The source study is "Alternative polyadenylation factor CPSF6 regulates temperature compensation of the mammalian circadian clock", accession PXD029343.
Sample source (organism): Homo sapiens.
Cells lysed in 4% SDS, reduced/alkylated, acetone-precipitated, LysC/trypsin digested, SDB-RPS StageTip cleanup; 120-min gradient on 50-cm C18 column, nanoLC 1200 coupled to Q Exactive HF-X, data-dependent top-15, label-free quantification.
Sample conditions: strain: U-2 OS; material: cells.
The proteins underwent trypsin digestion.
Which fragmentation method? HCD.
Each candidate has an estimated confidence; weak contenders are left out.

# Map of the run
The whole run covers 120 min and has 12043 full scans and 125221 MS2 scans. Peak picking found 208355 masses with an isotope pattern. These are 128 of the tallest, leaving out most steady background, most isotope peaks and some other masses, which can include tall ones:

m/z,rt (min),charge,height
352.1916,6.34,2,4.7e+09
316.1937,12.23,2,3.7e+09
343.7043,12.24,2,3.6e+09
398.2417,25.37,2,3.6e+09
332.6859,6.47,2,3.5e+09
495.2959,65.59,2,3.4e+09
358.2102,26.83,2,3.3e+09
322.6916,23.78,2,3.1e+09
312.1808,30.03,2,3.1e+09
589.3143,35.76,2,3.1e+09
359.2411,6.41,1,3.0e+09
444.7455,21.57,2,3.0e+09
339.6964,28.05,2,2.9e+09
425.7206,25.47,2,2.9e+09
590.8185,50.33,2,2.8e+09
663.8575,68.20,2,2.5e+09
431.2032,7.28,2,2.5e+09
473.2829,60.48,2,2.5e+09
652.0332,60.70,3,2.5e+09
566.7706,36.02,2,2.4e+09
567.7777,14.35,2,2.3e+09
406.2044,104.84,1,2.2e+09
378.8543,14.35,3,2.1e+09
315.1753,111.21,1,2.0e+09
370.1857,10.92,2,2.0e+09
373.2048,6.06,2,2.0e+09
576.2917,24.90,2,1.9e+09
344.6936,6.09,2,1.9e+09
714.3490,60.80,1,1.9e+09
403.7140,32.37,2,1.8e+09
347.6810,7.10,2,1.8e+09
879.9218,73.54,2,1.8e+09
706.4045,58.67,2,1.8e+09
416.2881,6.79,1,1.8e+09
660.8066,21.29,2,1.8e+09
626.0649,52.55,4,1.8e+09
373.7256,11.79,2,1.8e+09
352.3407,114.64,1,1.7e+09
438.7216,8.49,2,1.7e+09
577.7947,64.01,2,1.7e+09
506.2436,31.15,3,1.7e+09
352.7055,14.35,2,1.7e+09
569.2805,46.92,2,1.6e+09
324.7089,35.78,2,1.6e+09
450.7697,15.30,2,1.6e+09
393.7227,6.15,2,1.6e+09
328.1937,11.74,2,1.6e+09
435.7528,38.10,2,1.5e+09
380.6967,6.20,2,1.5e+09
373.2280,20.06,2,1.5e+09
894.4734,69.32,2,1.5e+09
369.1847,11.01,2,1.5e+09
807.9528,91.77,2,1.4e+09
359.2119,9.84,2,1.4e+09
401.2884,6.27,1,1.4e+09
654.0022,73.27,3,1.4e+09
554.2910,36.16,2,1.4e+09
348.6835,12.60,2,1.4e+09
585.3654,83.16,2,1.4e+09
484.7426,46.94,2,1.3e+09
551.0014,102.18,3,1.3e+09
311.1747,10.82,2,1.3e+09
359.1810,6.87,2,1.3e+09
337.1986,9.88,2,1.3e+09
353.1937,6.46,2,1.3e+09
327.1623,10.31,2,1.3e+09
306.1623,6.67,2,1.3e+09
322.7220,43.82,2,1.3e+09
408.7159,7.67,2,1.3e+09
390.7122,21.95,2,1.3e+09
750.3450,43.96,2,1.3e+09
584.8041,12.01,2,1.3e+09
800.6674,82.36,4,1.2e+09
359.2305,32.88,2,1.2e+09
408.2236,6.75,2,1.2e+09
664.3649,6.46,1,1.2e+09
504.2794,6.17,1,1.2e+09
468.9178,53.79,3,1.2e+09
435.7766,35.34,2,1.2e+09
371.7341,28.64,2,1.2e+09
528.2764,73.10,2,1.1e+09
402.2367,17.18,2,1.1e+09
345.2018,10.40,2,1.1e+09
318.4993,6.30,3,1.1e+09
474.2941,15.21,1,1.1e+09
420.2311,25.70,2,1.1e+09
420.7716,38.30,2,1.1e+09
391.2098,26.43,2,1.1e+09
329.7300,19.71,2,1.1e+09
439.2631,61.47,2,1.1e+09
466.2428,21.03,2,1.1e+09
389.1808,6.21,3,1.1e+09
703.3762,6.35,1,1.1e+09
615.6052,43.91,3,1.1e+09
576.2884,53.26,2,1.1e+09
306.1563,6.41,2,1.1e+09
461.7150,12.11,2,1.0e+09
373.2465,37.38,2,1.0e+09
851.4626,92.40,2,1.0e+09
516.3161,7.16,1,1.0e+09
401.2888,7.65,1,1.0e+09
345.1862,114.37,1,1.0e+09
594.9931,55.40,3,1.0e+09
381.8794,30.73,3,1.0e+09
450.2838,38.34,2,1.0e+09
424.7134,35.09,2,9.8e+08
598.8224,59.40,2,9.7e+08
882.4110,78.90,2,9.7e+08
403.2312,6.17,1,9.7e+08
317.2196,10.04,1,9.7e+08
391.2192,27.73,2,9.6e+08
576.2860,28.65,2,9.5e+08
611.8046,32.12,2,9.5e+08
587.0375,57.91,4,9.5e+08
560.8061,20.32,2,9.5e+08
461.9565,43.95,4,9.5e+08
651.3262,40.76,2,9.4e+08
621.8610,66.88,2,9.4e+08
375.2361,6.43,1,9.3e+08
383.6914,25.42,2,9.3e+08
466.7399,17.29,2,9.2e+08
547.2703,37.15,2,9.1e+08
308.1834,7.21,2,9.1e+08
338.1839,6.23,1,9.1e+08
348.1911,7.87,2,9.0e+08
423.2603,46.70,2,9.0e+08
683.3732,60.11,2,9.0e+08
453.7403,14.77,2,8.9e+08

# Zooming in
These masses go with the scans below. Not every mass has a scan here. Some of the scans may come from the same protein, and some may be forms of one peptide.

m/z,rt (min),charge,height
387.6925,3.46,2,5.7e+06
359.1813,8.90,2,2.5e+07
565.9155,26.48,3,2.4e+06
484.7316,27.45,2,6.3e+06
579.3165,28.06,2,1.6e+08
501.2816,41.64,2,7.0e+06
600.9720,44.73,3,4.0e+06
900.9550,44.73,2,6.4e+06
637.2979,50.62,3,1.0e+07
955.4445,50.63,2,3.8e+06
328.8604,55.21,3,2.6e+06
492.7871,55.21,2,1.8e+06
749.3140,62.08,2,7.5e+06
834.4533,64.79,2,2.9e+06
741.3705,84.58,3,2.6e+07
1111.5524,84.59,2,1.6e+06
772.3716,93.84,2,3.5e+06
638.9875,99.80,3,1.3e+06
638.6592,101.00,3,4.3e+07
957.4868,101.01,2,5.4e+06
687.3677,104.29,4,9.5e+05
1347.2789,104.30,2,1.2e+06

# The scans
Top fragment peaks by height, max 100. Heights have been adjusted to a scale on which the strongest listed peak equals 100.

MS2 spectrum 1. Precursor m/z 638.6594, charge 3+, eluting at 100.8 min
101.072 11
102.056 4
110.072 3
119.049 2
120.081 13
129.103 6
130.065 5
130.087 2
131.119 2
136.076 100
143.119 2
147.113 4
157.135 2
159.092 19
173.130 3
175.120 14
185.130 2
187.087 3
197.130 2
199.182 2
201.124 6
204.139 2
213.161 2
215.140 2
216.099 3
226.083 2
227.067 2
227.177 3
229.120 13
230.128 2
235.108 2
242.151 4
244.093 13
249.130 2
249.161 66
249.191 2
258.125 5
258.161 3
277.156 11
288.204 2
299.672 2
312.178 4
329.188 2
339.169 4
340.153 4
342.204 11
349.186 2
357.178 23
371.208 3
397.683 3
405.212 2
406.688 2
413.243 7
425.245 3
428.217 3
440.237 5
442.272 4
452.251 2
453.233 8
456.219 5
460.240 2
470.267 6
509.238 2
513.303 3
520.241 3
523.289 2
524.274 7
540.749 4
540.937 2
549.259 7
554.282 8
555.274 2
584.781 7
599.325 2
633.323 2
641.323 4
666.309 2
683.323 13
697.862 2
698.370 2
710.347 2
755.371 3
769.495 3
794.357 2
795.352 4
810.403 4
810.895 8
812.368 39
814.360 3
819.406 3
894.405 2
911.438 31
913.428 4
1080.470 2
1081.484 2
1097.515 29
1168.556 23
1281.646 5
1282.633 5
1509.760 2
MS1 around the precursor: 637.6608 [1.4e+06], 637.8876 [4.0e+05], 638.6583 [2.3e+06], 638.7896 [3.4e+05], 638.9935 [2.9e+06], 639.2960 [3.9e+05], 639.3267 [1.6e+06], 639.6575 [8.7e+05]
Fragment assignments: y1 (175.120) | y2 (312.178) | y3 (440.237) | y4 (554.282) | y5 (683.323) | y6 (812.368) | y6++ (406.688) | y7 (911.438) | y7++ (456.219) | y8 (1097.515) | y8++ (549.259) | y9 (1168.556) | y9++ (584.781) | y10 (1281.646) | y10++ (641.323) | y11++ (697.862) | y12 (1509.760) | y12++ (755.371) | y13++ (819.406) | b2 (277.156) | b3 (405.212) | b4 (520.241) | b5 (633.323) | y6-H2O (794.357) | y6-NH3 (795.352) | y6-H2O++ (397.683) | y7-NH3 (894.405) | y8-NH3++ (540.749) | y13-H2O++ (810.403) | y13-NH3++ (810.895) | a2 (249.161) | int LA-CO (157.135) | int LA (185.130) | int LL-CO (199.182) | int DL-CO (201.124) | int QD-CO (216.099) | int LL (227.177) | int DL (229.120) | int AW-CO (230.128) | int LQ (242.151) | int QD (244.093) | int AW (258.125) | int DLL (342.204) | int LQD (357.178) | int LAW (371.208) | int DLLA (413.243) | immonium Q (101.072) | immonium E (102.056) | immonium H (110.072) | immonium Y (136.076) | immonium W (159.092) | y11++ iso1 (698.370)
ID: YLQDLLAWVEENQHR
Confidence: firm, 99%
Alternatives: none in contention
Source protein: Plectin (PLEC, Q15149)

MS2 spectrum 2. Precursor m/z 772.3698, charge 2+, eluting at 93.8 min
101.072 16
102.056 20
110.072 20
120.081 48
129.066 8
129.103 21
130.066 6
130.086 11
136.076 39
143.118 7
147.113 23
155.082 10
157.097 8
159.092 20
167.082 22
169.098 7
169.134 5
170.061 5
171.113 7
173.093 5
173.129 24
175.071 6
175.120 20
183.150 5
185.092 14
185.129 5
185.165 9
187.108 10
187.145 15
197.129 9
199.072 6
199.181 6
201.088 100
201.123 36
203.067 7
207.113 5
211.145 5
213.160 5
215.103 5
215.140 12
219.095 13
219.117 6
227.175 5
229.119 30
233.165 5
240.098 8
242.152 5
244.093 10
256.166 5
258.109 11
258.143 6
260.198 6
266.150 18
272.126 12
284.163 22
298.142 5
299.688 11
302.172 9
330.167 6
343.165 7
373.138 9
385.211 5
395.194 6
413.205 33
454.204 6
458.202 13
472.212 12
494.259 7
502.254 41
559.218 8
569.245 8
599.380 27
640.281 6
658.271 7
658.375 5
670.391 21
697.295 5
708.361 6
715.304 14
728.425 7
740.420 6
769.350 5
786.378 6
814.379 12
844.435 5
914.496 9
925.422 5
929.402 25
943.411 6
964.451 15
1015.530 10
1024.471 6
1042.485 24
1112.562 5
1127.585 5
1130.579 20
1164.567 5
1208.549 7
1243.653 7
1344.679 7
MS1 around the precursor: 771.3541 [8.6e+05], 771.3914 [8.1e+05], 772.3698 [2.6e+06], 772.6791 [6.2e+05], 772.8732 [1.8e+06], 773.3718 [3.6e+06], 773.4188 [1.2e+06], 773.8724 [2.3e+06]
Fragment assignments: y2 (219.095) | y5 (502.254) | b2 (215.103) | b3 (272.126) | b4 (343.165) | b5 (472.212) | b6 (658.271) | b7 (715.304) | b8 (814.379) | b9 (929.402) | b10 (1042.485) | y2-H2O (201.088) | b6-H2O (640.281) | b7-H2O (697.295) | b10-H2O (1024.471) | b12-H2O (1208.549) | a2 (187.108) | a8 (786.378) | int GAE-H2O (240.098) | int DGA (244.093) | int GAE (258.109) | int PSV-H2O (266.150) | int PSV (284.163) | int DGAE (373.138) | int GVDL (385.211) | int DLPS (413.205) | int WGVD (458.202) | immonium E (102.056) | immonium W (159.092)
ID: VDGAEWGVDLPSVEA
Confidence: firm, 99%
Alternatives: none in contention
Source protein: Plectin (PLEC, Q15149)

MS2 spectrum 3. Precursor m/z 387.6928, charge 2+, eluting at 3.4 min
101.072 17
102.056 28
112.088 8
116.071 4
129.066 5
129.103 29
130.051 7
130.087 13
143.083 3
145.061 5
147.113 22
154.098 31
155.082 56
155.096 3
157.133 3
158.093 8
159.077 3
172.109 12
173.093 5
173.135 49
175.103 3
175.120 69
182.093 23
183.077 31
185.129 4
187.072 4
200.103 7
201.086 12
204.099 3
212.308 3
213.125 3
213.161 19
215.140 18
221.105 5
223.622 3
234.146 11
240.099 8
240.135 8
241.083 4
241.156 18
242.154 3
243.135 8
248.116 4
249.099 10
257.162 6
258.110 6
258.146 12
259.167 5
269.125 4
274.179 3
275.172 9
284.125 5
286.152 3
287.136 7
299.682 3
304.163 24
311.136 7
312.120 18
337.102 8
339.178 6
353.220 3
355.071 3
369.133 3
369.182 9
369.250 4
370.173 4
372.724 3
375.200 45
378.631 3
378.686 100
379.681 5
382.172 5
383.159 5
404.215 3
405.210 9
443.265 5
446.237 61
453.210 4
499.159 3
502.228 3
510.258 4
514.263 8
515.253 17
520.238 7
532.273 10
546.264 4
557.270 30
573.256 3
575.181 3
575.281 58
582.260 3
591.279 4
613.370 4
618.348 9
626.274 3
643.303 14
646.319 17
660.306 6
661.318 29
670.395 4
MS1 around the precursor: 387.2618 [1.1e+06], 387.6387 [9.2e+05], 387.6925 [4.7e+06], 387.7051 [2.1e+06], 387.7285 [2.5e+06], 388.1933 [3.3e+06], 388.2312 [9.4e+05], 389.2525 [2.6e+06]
Fragment assignments: y1 (175.120) | y2 (304.163) | y3 (375.200) | y4 (446.237) | y4++ (223.622) | y5 (575.281) | y6 (646.319) | b2 (200.103) | y1-NH3 (158.093) | y2-H2O (286.152) | y2-NH3 (287.136) | y5-H2O (557.270) | b2-H2O (182.093) | b2-NH3 (183.077) | b3-H2O (311.136) | b3-NH3 (312.120) | b4-H2O (382.172) | b4-NH3 (383.159) | b5-H2O (453.210) | b6-H2O (582.260) | a1 (101.072) | a2 (172.109) | prec-H2O++ (378.686) | int AA (143.083) | int AE-CO (173.093) | int AE (201.086) | immonium E (102.056) | immonium R-NH3 (112.088)
ID: QAEAAER
Confidence: firm, 99%
Alternatives: none in contention
Source protein: Plectin (PLEC, Q15149)

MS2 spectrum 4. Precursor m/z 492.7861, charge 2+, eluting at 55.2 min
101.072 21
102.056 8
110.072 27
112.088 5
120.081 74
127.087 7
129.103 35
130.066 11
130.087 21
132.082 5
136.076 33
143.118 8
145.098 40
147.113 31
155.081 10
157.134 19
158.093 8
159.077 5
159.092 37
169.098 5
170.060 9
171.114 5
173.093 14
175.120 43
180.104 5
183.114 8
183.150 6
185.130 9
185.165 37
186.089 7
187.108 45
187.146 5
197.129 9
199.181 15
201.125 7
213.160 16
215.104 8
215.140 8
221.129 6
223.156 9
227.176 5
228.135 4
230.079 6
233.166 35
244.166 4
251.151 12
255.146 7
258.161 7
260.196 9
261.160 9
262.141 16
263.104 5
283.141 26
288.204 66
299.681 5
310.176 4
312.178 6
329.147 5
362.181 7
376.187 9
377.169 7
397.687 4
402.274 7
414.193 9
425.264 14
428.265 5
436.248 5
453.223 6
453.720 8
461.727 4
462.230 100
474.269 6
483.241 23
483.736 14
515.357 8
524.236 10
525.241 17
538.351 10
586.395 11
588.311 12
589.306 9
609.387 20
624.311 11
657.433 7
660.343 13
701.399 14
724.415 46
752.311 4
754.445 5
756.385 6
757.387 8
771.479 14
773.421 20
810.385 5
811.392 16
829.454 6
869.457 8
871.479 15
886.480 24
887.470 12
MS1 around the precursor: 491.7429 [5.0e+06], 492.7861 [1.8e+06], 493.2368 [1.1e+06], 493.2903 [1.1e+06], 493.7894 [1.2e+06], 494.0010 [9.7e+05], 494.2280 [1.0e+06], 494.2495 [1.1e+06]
Fragment assignments: y1 (175.120) | y2 (312.178) | y3 (425.264) | y4 (538.351) | y5 (609.387) | y6 (724.415) | y7 (871.479) | y7++ (436.248) | b2 (261.160) | b3 (376.187) | y1-NH3 (158.093) | a2 (233.166) | immonium H (110.072) | immonium R-NH3 (112.088) | immonium F (120.081)
ID: LFN[+0.9840]AIIHR
Confidence: firm, 99%
Alternatives: none in contention
Source protein: Plectin (PLEC, Q15149)

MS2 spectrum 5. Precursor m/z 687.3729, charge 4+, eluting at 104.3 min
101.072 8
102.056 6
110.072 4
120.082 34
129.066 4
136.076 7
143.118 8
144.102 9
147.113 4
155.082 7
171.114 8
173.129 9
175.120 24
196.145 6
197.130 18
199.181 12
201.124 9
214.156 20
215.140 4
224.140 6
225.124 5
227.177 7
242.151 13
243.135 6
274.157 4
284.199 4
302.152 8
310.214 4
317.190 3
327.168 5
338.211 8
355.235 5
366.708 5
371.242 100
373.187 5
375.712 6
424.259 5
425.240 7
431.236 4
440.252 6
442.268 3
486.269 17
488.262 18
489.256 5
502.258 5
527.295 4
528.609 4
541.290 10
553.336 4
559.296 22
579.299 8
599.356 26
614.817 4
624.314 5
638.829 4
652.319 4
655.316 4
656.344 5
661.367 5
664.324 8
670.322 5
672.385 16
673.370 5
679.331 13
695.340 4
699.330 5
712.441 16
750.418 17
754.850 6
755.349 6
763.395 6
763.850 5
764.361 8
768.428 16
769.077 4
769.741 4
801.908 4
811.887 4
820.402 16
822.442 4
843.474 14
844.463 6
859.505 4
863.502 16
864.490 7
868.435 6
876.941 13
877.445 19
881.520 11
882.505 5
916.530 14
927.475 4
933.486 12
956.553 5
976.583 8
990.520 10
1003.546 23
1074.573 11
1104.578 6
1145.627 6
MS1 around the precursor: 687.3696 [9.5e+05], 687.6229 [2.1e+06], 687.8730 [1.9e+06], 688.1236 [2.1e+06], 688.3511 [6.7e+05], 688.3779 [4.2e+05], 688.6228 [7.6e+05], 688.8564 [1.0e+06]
Fragment assignments: y1 (175.120) | y3 (371.242) | y4 (486.269) | y5 (599.356) | y6 (712.441) | y7 (859.505) | y8 (916.530) | y9 (1003.546) | y11 (1145.627) | y14++ (763.850) | y15++ (820.402) | y16++ (876.941) | y17++ (933.486) | y21++ (1104.578) | b2 (242.151) | b3 (355.235) | b4 (442.268) | b8 (768.428) | b9 (881.520) | y14-H2O++ (754.850) | y15-NH3++ (811.887) | b2-H2O (224.140) | b2-NH3 (225.124) | b3-NH3 (338.211) | b4-H2O (424.259) | b4-NH3 (425.240) | b8-H2O (750.418) | b9-H2O (863.502) | b9-NH3 (864.490) | b10-H2O (976.583) | a1 (101.072) | a2 (214.156) | int PG (155.082) | int LS-CO (173.129) | int PV (197.130) | int LL-CO (199.181) | int LS (201.124) | int LL (227.177) | int PGTA (327.168) | int PGTAL (440.252) | int PGTALI (553.336) | immonium F (120.082) | y14-H2O++ iso1 (755.349) | y16++ iso1 (877.445)
ID: QLLSPGTALILLEAQAASGFLLDPVR plus an iron(III) ion in place of three protons (+52.911 Da), site not determined
Confidence: good, 90%
Alternatives: none in contention
Source protein: Plectin (PLEC, Q15149)

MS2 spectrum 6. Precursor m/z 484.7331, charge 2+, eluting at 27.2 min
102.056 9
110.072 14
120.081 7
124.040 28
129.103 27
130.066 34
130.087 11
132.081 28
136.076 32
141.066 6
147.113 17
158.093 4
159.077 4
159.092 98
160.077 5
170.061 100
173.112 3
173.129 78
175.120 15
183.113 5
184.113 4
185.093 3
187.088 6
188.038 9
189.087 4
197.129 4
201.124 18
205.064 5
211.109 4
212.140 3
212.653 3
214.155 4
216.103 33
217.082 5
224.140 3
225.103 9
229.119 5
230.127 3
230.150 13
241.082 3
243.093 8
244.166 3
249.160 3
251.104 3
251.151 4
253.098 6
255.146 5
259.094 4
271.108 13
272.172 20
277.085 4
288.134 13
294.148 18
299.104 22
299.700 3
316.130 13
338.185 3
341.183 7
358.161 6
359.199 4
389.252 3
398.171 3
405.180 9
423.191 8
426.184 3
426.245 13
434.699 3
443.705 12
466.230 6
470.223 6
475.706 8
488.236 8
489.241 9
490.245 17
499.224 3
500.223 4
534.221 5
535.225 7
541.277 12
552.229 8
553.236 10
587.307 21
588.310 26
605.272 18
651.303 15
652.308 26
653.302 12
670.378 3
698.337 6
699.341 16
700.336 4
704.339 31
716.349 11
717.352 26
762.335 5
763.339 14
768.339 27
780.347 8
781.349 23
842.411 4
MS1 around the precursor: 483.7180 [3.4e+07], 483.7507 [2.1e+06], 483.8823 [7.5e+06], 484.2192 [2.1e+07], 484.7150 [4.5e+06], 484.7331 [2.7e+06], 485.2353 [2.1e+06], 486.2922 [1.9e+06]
Fragment assignments: y1 (175.120) | y2 (272.172) | y4 (490.245) | y5 (605.272) | y6 (768.339) | b2 (201.124) | y1-NH3 (158.093) | y2-NH3 (255.146) | y4-CH4SO (426.245) | y5-CH4SO (541.277) | y6-CH4SO (704.339) | b2-H2O (183.113) | a2 (173.129) | immonium Y (136.076)
ID: SLYDAM[+15.9949]PR
Confidence: fair, 80%
Alternatives: none in contention
Source protein: Plectin (PLEC, Q15149), if the peptide is right

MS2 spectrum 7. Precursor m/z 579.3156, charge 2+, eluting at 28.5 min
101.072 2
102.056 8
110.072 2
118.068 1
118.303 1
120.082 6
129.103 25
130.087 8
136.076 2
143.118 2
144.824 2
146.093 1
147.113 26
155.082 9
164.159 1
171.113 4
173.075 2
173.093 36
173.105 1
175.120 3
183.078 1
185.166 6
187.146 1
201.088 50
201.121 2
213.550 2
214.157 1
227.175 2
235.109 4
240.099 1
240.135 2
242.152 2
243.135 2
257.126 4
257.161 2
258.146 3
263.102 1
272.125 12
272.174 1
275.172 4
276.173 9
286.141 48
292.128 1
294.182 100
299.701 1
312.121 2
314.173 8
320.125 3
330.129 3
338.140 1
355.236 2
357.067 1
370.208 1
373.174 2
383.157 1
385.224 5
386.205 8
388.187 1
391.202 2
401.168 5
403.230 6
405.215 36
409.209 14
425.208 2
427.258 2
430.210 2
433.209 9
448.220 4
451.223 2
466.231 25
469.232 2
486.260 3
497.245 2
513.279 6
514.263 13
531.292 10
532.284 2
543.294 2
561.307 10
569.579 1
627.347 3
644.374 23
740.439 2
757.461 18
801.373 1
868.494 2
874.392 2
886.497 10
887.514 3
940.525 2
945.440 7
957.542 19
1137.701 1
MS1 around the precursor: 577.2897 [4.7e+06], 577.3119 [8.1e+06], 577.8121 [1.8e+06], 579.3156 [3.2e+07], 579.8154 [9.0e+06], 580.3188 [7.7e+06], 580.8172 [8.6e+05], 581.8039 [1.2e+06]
Fragment assignments: y1 (147.113) | y2 (275.172) | y3 (403.230) | y4 (531.292) | y5 (644.374) | y6 (757.461) | y7 (886.497) | y8 (957.542) | b2 (201.088) | b3 (272.125) | b4 (401.168) | y1-H2O (129.103) | y1-NH3 (130.087) | y2-H2O (257.161) | y2-NH3 (258.146) | y3-H2O (385.224) | y3-NH3 (386.205) | y4-H2O (513.279) | y4-NH3 (514.263) | y6-NH3 (740.439) | y7-H2O (868.494) | b2-H2O (183.078) | b4-H2O (383.157) | a2 (173.093) | a4 (373.174) | int EAE-H2O (312.121) | int AEL (314.173) | int EAE (330.129) | int LLQ (355.236) | int LQQ (370.208) | int AELL (427.258) | immonium Q (101.072) | immonium E (102.056)
ID: AEAELLQQQK
Confidence: firm, 99%
Alternatives: none in contention
Source protein: Plectin (PLEC, Q15149)

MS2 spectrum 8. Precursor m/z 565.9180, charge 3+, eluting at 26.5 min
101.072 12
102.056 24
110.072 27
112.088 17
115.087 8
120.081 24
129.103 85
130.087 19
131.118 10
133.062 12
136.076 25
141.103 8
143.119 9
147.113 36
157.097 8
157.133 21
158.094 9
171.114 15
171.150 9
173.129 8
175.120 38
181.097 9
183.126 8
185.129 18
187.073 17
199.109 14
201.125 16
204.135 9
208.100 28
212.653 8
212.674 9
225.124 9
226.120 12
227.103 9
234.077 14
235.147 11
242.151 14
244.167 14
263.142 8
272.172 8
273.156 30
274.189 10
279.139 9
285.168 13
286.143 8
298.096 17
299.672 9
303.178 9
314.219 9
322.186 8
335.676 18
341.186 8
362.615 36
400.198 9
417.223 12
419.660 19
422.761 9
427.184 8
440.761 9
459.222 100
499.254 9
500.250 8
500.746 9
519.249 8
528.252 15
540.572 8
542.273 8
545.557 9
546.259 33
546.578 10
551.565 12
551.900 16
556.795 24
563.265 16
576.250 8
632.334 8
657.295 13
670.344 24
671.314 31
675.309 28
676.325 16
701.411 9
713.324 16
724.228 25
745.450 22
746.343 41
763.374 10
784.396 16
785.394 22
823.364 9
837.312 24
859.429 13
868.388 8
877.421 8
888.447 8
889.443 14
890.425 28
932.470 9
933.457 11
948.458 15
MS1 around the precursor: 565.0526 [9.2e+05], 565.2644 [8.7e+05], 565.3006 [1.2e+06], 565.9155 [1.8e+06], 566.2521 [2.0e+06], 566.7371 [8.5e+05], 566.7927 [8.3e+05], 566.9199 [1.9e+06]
Fragment assignments: y1 (175.120) | y2 (303.178) | y3 (417.223) | y4 (546.259) | y5 (675.309) | y6 (746.343) | y7 (859.429) | b2 (285.168) | b4++ (298.096) | b5 (724.228) | b5++ (362.615) | b6 (837.312) | y1-NH3 (158.094) | y3-NH3 (400.198) | y4-H2O (528.252) | y5-H2O (657.295) | y9-H2O++ (542.273) | immonium Q (101.072) | immonium E (102.056) | immonium R-NH3 (112.088)
ID: RQQEELLAEENQR plus an iron(III) ion in place of three protons (+52.911 Da), site not determined
Confidence: good, 90%
Alternatives: none in contention
Source protein: Plectin (PLEC, Q15149)

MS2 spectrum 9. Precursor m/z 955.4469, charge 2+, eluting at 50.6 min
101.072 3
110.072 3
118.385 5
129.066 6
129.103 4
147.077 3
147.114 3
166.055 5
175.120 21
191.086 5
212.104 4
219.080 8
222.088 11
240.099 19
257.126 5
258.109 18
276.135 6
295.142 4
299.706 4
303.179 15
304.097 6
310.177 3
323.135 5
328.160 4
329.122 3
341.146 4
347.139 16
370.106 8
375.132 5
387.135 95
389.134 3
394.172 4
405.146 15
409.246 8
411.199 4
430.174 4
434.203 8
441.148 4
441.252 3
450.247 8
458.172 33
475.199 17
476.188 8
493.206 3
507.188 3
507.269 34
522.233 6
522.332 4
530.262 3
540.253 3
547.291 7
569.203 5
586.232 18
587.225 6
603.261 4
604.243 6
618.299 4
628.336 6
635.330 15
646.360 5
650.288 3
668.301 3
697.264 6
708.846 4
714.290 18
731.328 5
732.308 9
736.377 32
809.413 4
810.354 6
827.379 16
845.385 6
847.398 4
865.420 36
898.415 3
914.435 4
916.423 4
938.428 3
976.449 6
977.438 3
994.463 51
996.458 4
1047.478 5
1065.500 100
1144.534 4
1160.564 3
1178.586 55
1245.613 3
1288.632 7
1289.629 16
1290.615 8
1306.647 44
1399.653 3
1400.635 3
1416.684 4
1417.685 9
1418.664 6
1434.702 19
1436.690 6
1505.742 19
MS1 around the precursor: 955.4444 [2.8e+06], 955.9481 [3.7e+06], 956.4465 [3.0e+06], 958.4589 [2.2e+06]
Fragment assignments: y1 (175.120) | y2 (303.179) | y3 (450.247) | y4 (507.269) | y5 (635.330) | y6 (736.377) | y7 (865.420) | y8 (994.463) | y9 (1065.500) | y10 (1178.586) | y11 (1306.647) | y12 (1434.702) | y13 (1505.742) | b2 (258.109) | b3 (405.146) | b4 (476.188) | b5 (604.243) | b6 (732.308) | b7 (845.385) | b8 (916.423) | y5-NH3 (618.299) | y8-H2O (976.449) | y8-NH3 (977.438) | y11-H2O (1288.632) | y11-NH3 (1289.629) | y12-H2O (1416.684) | y12-NH3 (1417.685) | y12-H2O++ (708.846) | b2-H2O (240.099) | b3-CH4SO (341.146) | b3-H2O (387.135) | b4-H2O (458.172) | b5-H2O (586.232) | b6-CH4SO (668.301) | b6-H2O (714.290) | b7-H2O (827.379) | b8-H2O (898.415) | int M[+15.9949]A-CO (191.086) | int M[+15.9949]A (219.080) | int QQ (257.126) | int FQ (276.135) | int QM[+15.9949]A (347.139) | int TQGF (434.203) | int QM[+15.9949]AQ (475.199) | immonium Q (101.072)
ID: EQM[+15.9949]AQQLAEETQGFQR
Confidence: firm, 99%
Alternatives: none in contention
Source protein: Plectin (PLEC, Q15149)

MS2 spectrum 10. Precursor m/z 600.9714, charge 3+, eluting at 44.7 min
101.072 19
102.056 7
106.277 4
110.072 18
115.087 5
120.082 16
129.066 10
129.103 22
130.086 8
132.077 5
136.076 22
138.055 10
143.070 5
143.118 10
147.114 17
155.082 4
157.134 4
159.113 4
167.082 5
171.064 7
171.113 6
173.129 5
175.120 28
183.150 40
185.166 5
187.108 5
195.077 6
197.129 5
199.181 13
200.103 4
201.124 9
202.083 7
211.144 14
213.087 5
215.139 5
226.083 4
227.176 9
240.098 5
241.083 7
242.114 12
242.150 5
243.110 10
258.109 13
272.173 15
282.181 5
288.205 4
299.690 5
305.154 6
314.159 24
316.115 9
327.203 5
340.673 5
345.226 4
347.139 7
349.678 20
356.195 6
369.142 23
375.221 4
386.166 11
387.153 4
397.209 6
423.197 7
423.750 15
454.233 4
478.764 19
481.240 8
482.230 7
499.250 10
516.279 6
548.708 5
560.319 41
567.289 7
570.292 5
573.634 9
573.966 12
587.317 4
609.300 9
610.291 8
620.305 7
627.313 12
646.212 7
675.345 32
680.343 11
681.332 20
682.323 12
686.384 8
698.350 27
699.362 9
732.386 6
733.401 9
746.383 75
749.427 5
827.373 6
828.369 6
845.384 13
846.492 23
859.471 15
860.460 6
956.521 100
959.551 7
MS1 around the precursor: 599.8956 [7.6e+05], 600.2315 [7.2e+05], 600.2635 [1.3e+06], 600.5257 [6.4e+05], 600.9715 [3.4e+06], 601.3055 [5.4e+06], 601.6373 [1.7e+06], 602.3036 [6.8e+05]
Fragment assignments: y1 (175.120) | y3 (345.226) | y5 (560.319) | y6 (675.345) | y7 (746.383) | y8 (859.471) | y9 (956.521) | y9++ (478.764) | b2 (258.109) | b3 (386.166) | b4 (499.250) | b5 (627.313) | b6 (698.350) | b7 (845.384) | y13-H2O++ (699.362) | b2-H2O (240.098) | b2-NH3 (241.083) | b3-NH3 (369.142) | b4-H2O (481.240) | b4-NH3 (482.230) | b5-H2O (609.300) | b5-NH3 (610.291) | b6-H2O (680.343) | b7-H2O (827.373) | a1 (101.072) | int AV-CO (143.118) | int AV (171.113) | int PL-CO (183.150) | int QA (200.103) | int PL (211.144) | int QI (242.150) | int PLA (282.181) | int QAM[+15.9949] (347.139) | int PLAD (397.209) | immonium E (102.056)
ID: QEQIQAM[+15.9949]PLADSQAVR
Confidence: firm, 99%
Alternatives: none in contention
Source protein: Plectin (PLEC, Q15149)

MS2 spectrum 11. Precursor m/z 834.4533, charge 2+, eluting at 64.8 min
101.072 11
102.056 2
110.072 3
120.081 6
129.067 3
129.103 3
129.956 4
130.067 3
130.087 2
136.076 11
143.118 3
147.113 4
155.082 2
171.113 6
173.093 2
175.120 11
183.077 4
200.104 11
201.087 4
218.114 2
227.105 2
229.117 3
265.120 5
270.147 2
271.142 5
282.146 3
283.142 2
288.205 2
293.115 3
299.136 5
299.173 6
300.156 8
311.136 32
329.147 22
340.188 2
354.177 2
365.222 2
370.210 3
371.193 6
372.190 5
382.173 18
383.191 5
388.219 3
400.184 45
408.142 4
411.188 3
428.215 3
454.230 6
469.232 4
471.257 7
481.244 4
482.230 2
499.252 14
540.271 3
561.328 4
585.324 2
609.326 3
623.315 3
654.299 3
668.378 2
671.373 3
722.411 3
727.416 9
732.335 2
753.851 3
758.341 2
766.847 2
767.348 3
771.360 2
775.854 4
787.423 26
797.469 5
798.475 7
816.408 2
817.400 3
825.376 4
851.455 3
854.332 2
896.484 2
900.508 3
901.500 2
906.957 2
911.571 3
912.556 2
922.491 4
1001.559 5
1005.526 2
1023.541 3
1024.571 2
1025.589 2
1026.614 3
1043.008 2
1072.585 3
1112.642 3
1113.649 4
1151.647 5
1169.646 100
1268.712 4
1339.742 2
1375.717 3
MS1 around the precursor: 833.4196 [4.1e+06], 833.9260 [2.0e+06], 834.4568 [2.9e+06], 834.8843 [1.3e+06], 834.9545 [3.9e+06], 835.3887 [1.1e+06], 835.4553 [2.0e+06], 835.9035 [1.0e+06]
Fragment assignments: y1 (147.113) | y5 (561.328) | y7 (787.423) | y8 (900.508) | y9 (1001.559) | y10 (1072.585) | y11 (1169.646) | y11++ (585.324) | y12 (1268.712) | y13 (1339.742) | b2 (201.087) | b3 (329.147) | b4 (400.184) | b5 (499.252) | y1-H2O (129.103) | y1-NH3 (130.087) | y11-H2O (1151.647) | b2-H2O (183.077) | b3-H2O (311.136) | b4-H2O (382.173) | b5-H2O (481.244) | b5-NH3 (482.230) | a1 (102.056) | a2 (173.093) | a4 (372.190) | a5 (471.257) | int AV-CO (143.118) | int AV (171.113) | int AQ (200.104) | int PE (227.105) | int PAT (270.147) | int AQA (271.142) | int QAV (299.173) | int LPE (340.188) | int AQAV (370.210) | int PELE (469.232) | int PELEA (540.271) | int PATLPE (609.326) | immonium Q (101.072)
ID: EAQAVPATLPELEATK
Confidence: firm, 99%
Alternatives: none in contention
Source protein: Plectin (PLEC, Q15149)

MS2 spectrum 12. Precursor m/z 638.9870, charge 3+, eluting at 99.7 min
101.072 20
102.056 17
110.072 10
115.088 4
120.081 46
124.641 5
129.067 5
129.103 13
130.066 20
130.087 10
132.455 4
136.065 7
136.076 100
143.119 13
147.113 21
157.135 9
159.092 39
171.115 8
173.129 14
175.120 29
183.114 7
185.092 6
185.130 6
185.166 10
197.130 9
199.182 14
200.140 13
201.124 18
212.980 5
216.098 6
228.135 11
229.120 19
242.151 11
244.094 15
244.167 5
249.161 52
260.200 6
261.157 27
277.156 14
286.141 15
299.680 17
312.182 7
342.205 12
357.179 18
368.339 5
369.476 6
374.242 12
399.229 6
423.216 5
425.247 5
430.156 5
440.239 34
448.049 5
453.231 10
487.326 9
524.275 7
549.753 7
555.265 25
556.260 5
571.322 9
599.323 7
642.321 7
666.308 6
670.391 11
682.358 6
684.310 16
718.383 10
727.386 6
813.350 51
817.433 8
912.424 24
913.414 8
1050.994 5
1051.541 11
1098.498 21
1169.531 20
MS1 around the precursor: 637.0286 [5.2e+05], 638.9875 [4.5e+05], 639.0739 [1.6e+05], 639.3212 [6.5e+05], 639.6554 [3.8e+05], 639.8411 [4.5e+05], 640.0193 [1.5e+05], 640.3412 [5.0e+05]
Against scan 1, the neutral mass is about 0.98 Da heavier. Shared peaks include that scan's b2, y1, y2 and y3. Moved by the same mass: that scan's y4 to 555.265, y5 to 684.310, y6 to 813.350, y7 to 912.424, y8 to 1098.498.
Fragment assignments: y1 (175.120) | y2 (312.182) | y3 (440.239) | y4 (555.265) | y5 (684.310) | y6 (813.350) | y7 (912.424) | y8 (1098.498) | y8++ (549.753) | y9 (1169.531) | b2 (277.156) | y3-NH3 (423.216) | a2 (249.161) | int LA-CO (157.135) | int LA (185.130) | int DL-CO (201.124) | int QD-CO (216.098) | int DL (229.120) | int LQ (242.151) | int QD (244.094) | int DLL (342.205) | int LQD (357.179) | immonium Q (101.072) | immonium E (102.056) | immonium H (110.072) | immonium Y (136.076) | immonium W (159.092)
ID: YLQDLLAWVEEN[+0.9840]QHR
Confidence: firm, 99%
Alternatives: none in contention
Source protein: Plectin (PLEC, Q15149)

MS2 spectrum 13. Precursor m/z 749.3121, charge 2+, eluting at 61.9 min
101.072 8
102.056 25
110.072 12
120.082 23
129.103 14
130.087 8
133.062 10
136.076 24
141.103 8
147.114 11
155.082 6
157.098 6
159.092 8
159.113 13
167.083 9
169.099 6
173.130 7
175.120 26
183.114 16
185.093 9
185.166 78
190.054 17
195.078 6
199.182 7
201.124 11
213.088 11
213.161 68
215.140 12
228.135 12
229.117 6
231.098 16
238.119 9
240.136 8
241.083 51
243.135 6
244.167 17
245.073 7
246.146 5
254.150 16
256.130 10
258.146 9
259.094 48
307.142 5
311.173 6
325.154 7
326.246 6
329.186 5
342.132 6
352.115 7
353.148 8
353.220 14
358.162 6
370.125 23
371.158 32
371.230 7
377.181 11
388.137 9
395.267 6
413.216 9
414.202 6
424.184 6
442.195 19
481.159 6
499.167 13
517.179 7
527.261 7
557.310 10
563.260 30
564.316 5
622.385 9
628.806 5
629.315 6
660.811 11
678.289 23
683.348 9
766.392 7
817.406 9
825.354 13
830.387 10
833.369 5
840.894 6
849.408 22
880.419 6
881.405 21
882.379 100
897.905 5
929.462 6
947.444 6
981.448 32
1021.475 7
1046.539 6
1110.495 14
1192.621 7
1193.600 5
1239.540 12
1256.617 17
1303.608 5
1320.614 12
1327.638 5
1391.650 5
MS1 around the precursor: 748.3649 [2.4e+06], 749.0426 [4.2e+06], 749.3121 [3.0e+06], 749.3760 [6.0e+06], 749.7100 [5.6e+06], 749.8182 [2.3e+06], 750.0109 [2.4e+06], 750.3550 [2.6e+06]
Fragment assignments: y1 (175.120) | y3 (377.181) | y4 (563.260) | y5 (678.289) | y6 (825.354) | y7 (882.379) | y8 (981.448) | y9 (1110.495) | y10 (1239.540) | b2 (259.094) | b3 (388.137) | b4 (517.179) | b2-H2O (241.083) | b3-H2O (370.125) | b4-H2O (499.167) | a1 (102.056) | a2 (231.098) | int EEV (358.162) | immonium F (120.082) | immonium W (159.092)
ID: EEEEVGFDWSDR
Confidence: firm, 99%
Alternatives: none in contention
Source protein: Plectin (PLEC, Q15149)

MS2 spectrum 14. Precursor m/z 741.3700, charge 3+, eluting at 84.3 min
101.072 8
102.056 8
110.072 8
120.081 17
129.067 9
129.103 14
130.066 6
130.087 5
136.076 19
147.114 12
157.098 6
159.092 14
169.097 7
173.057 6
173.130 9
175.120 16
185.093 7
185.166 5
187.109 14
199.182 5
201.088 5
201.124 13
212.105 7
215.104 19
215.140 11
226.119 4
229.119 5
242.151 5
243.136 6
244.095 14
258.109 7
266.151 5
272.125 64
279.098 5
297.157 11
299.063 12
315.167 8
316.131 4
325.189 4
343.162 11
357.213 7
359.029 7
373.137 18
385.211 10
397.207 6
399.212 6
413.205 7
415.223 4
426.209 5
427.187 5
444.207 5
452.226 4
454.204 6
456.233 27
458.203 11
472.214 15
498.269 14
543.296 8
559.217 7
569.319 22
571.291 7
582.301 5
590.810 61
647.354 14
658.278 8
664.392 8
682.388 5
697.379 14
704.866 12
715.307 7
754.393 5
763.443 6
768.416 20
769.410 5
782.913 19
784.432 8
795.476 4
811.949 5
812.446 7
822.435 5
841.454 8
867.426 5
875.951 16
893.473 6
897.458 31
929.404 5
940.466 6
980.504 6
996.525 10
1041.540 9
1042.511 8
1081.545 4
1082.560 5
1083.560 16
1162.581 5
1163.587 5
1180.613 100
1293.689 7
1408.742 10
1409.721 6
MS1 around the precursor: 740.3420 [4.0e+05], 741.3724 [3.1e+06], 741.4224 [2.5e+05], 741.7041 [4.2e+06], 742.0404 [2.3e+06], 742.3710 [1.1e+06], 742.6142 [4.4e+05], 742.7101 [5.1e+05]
Relative to scan 2, the neutral mass is about 678.36 Da heavier. The peaks in common include that scan's b2, b3, b4, b7 and b9. Shifted by that mass: scan 2's y2 to 897.458 (y8 here), y5 to 1180.613 (y11 here).
Fragment assignments: y1 (175.120) | y3 (399.212) | y4 (456.233) | y5 (569.319) | y6 (697.379) | y7 (768.416) | y8 (897.458) | y9 (996.525) | y10 (1083.560) | y11 (1180.613) | y11++ (590.810) | y12 (1293.689) | y12++ (647.354) | y13++ (704.866) | y14++ (754.393) | y15++ (782.913) | y16++ (875.951) | y17++ (940.466) | b2 (215.104) | b3 (272.125) | b4 (343.162) | b7 (715.307) | b9 (929.404) | y11-NH3 (1163.587) | y11-NH3++ (582.301) | a2 (187.109) | a4 (315.167) | int GA (129.067) | int GV-CO (129.103) | int GV (157.098) | int DG (173.057) | int PS (185.093) | int AE (201.088) | int DL-CO (201.124) | int DL (229.119) | int QL (242.151) | int DGA (244.095) | int GAE (258.109) | int EW (316.131) | int DGAE (373.137) | int GVDL (385.211) | int DLPS (413.205) | int WGVD (458.203) | immonium Q (101.072) | immonium E (102.056) | immonium H (110.072) | immonium W (159.092)
ID: VDGAEWGVDLPSVEAQLGSHR
Confidence: firm, 99%
Alternatives: none in contention
Source protein: Plectin (PLEC, Q15149)

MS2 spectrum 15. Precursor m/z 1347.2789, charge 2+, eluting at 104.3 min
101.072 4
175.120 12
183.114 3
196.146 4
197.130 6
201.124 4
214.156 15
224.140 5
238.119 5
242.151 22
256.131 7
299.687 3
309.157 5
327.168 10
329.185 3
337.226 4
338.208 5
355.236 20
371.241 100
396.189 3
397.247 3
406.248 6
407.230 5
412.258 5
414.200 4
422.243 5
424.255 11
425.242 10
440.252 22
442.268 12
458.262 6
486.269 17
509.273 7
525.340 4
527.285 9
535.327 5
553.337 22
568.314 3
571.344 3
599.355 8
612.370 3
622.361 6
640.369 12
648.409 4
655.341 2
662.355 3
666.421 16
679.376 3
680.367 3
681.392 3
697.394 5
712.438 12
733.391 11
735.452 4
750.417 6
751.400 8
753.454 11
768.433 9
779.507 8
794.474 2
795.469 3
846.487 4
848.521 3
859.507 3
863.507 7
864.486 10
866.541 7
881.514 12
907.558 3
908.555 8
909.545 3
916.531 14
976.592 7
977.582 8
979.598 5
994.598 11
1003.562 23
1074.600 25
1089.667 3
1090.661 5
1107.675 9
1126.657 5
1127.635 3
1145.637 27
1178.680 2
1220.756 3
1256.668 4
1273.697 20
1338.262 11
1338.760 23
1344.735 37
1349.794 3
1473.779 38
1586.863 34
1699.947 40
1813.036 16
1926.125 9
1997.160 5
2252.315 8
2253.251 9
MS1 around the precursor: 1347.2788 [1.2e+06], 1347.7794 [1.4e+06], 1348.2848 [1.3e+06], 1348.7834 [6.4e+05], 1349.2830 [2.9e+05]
Against scan 5, this peptide measures about 52.92 Da lighter. The peaks in common include that scan's y3, y4, y5, y6, y7, y8, y9 and y11.
Fragment assignments: y1 (175.120) | y3 (371.241) | y4 (486.269) | y5 (599.355) | y6 (712.438) | y7 (859.507) | y8 (916.531) | y9 (1003.562) | y10 (1074.600) | y11 (1145.637) | y12 (1273.697) | y13 (1344.735) | y14 (1473.779) | y15 (1586.863) | y16 (1699.947) | y17 (1813.036) | y18 (1926.125) | y19 (1997.160) | b2 (242.151) | b3 (355.236) | b4 (442.268) | b7 (697.394) | b8 (768.433) | b9 (881.514) | b10 (994.598) | b11 (1107.675) | y11-H2O (1127.635) | y12-NH3 (1256.668) | b2-H2O (224.140) | b3-H2O (337.226) | b3-NH3 (338.208) | b4-H2O (424.255) | b4-NH3 (425.242) | b7-H2O (679.376) | b7-NH3 (680.367) | b8-H2O (750.417) | b8-NH3 (751.400) | b9-H2O (863.507) | b9-NH3 (864.486) | b10-H2O (976.592) | b11-H2O (1089.667) | b11-NH3 (1090.661) | a1 (101.072) | a2 (214.156) | prec-H2O++ (1338.262) | prec-NH3++ (1338.760) | int LS-H2O (183.114) | int PV (197.130) | int LS (201.124) | int PGT-H2O (238.119) | int PGT (256.131) | int PGTA (327.168) | int PGTAL (440.252) | int PGTALI (553.337)
ID: QLLSPGTALILLEAQAASGFLLDPVR
Confidence: firm, 99%
Alternatives: none in contention
Source protein: Plectin (PLEC, Q15149)

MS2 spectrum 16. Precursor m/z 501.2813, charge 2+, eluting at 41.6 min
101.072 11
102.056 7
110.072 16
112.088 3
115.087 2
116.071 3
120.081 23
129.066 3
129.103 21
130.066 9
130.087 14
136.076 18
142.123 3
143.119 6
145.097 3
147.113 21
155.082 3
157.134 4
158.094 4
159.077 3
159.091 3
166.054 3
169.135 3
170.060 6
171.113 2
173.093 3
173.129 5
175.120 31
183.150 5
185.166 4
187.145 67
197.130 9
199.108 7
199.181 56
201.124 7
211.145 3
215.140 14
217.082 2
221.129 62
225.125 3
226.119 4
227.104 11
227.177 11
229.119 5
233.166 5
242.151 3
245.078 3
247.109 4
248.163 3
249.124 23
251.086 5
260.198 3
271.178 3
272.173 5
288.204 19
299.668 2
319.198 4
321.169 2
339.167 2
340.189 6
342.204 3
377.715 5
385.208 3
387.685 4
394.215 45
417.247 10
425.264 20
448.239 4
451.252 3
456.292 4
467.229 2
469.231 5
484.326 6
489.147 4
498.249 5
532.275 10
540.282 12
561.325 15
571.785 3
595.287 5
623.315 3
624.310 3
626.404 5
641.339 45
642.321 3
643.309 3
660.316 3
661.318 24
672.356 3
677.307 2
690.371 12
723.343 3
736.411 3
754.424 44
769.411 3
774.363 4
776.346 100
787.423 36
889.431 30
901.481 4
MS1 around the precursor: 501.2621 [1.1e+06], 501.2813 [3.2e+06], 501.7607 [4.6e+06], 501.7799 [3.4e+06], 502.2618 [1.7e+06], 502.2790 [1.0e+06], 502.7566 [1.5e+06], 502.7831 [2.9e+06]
Against scan 11, this peptide measures about 666.34 Da lighter. Recurring here: scan 11's y1, y5 and y7.
Fragment assignments: y1 (147.113) | y2 (248.163) | y3 (319.198) | y4 (448.239) | y5 (561.325) | y6 (690.371) | y7 (787.423) | y7++ (394.215) | b2 (215.140) | y1-H2O (129.103) | y1-NH3 (130.087) | y6-H2O (672.356) | y7-H2O (769.411) | y7-H2O++ (385.208) | b2-H2O (197.130) | a2 (187.145) | int LPE (340.189) | int PELE (469.231) | immonium E (102.056)
ID: TLPELEATK
Confidence: firm, 99%
Alternatives: none in contention
Source protein: Plectin (PLEC, Q15149)

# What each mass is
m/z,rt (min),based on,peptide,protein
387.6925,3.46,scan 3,QAEAAER,PLEC
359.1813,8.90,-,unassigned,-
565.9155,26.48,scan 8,"RQQEELLAEENQR plus an iron(III) ion in place of three protons (+52.911 Da), site not determined",PLEC
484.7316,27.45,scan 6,SLYDAM[+15.9949]PR (uncertain),"PLEC, if the peptide is right"
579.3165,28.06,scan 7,AEAELLQQQK,PLEC
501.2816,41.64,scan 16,TLPELEATK,PLEC
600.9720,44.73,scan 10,QEQIQAM[+15.9949]PLADSQAVR,PLEC
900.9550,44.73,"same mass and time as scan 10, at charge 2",QEQIQAM[+15.9949]PLADSQAVR,PLEC
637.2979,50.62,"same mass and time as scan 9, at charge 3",EQM[+15.9949]AQQLAEETQGFQR,PLEC
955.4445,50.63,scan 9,EQM[+15.9949]AQQLAEETQGFQR,PLEC
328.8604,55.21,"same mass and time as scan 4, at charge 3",LFN[+0.9840]AIIHR,PLEC
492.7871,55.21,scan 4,LFN[+0.9840]AIIHR,PLEC
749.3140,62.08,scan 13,EEEEVGFDWSDR,PLEC
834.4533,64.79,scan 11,EAQAVPATLPELEATK,PLEC
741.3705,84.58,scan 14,VDGAEWGVDLPSVEAQLGSHR,PLEC
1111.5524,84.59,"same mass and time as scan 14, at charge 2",VDGAEWGVDLPSVEAQLGSHR,PLEC
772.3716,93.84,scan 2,VDGAEWGVDLPSVEA,PLEC
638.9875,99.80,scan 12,YLQDLLAWVEEN[+0.9840]QHR,PLEC
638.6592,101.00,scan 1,YLQDLLAWVEENQHR,PLEC
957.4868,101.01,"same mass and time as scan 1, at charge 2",YLQDLLAWVEENQHR,PLEC
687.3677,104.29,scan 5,QLLSPGTALILLEAQAASGFLLDPVR with an iron(III) ion in place of three protons (+52.911 Da); the site is not settled,PLEC
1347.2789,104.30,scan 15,QLLSPGTALILLEAQAASGFLLDPVR,PLEC

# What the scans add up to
- Scans 1, 2, 3, 4, 5, 7, 8, 9, 10, 11, 12, 13, 14, 15 and 16: 13 peptides of Plectin (PLEC, Q15149). These scans cover residues 329-336, 661-696, 773-784, 1251-1266, 1367-1382, 1576-1582, 2464-2473, 2488-2503, 2718-2730 and 2856-2881 of its 4684 residues. Scan 6 may belong here too.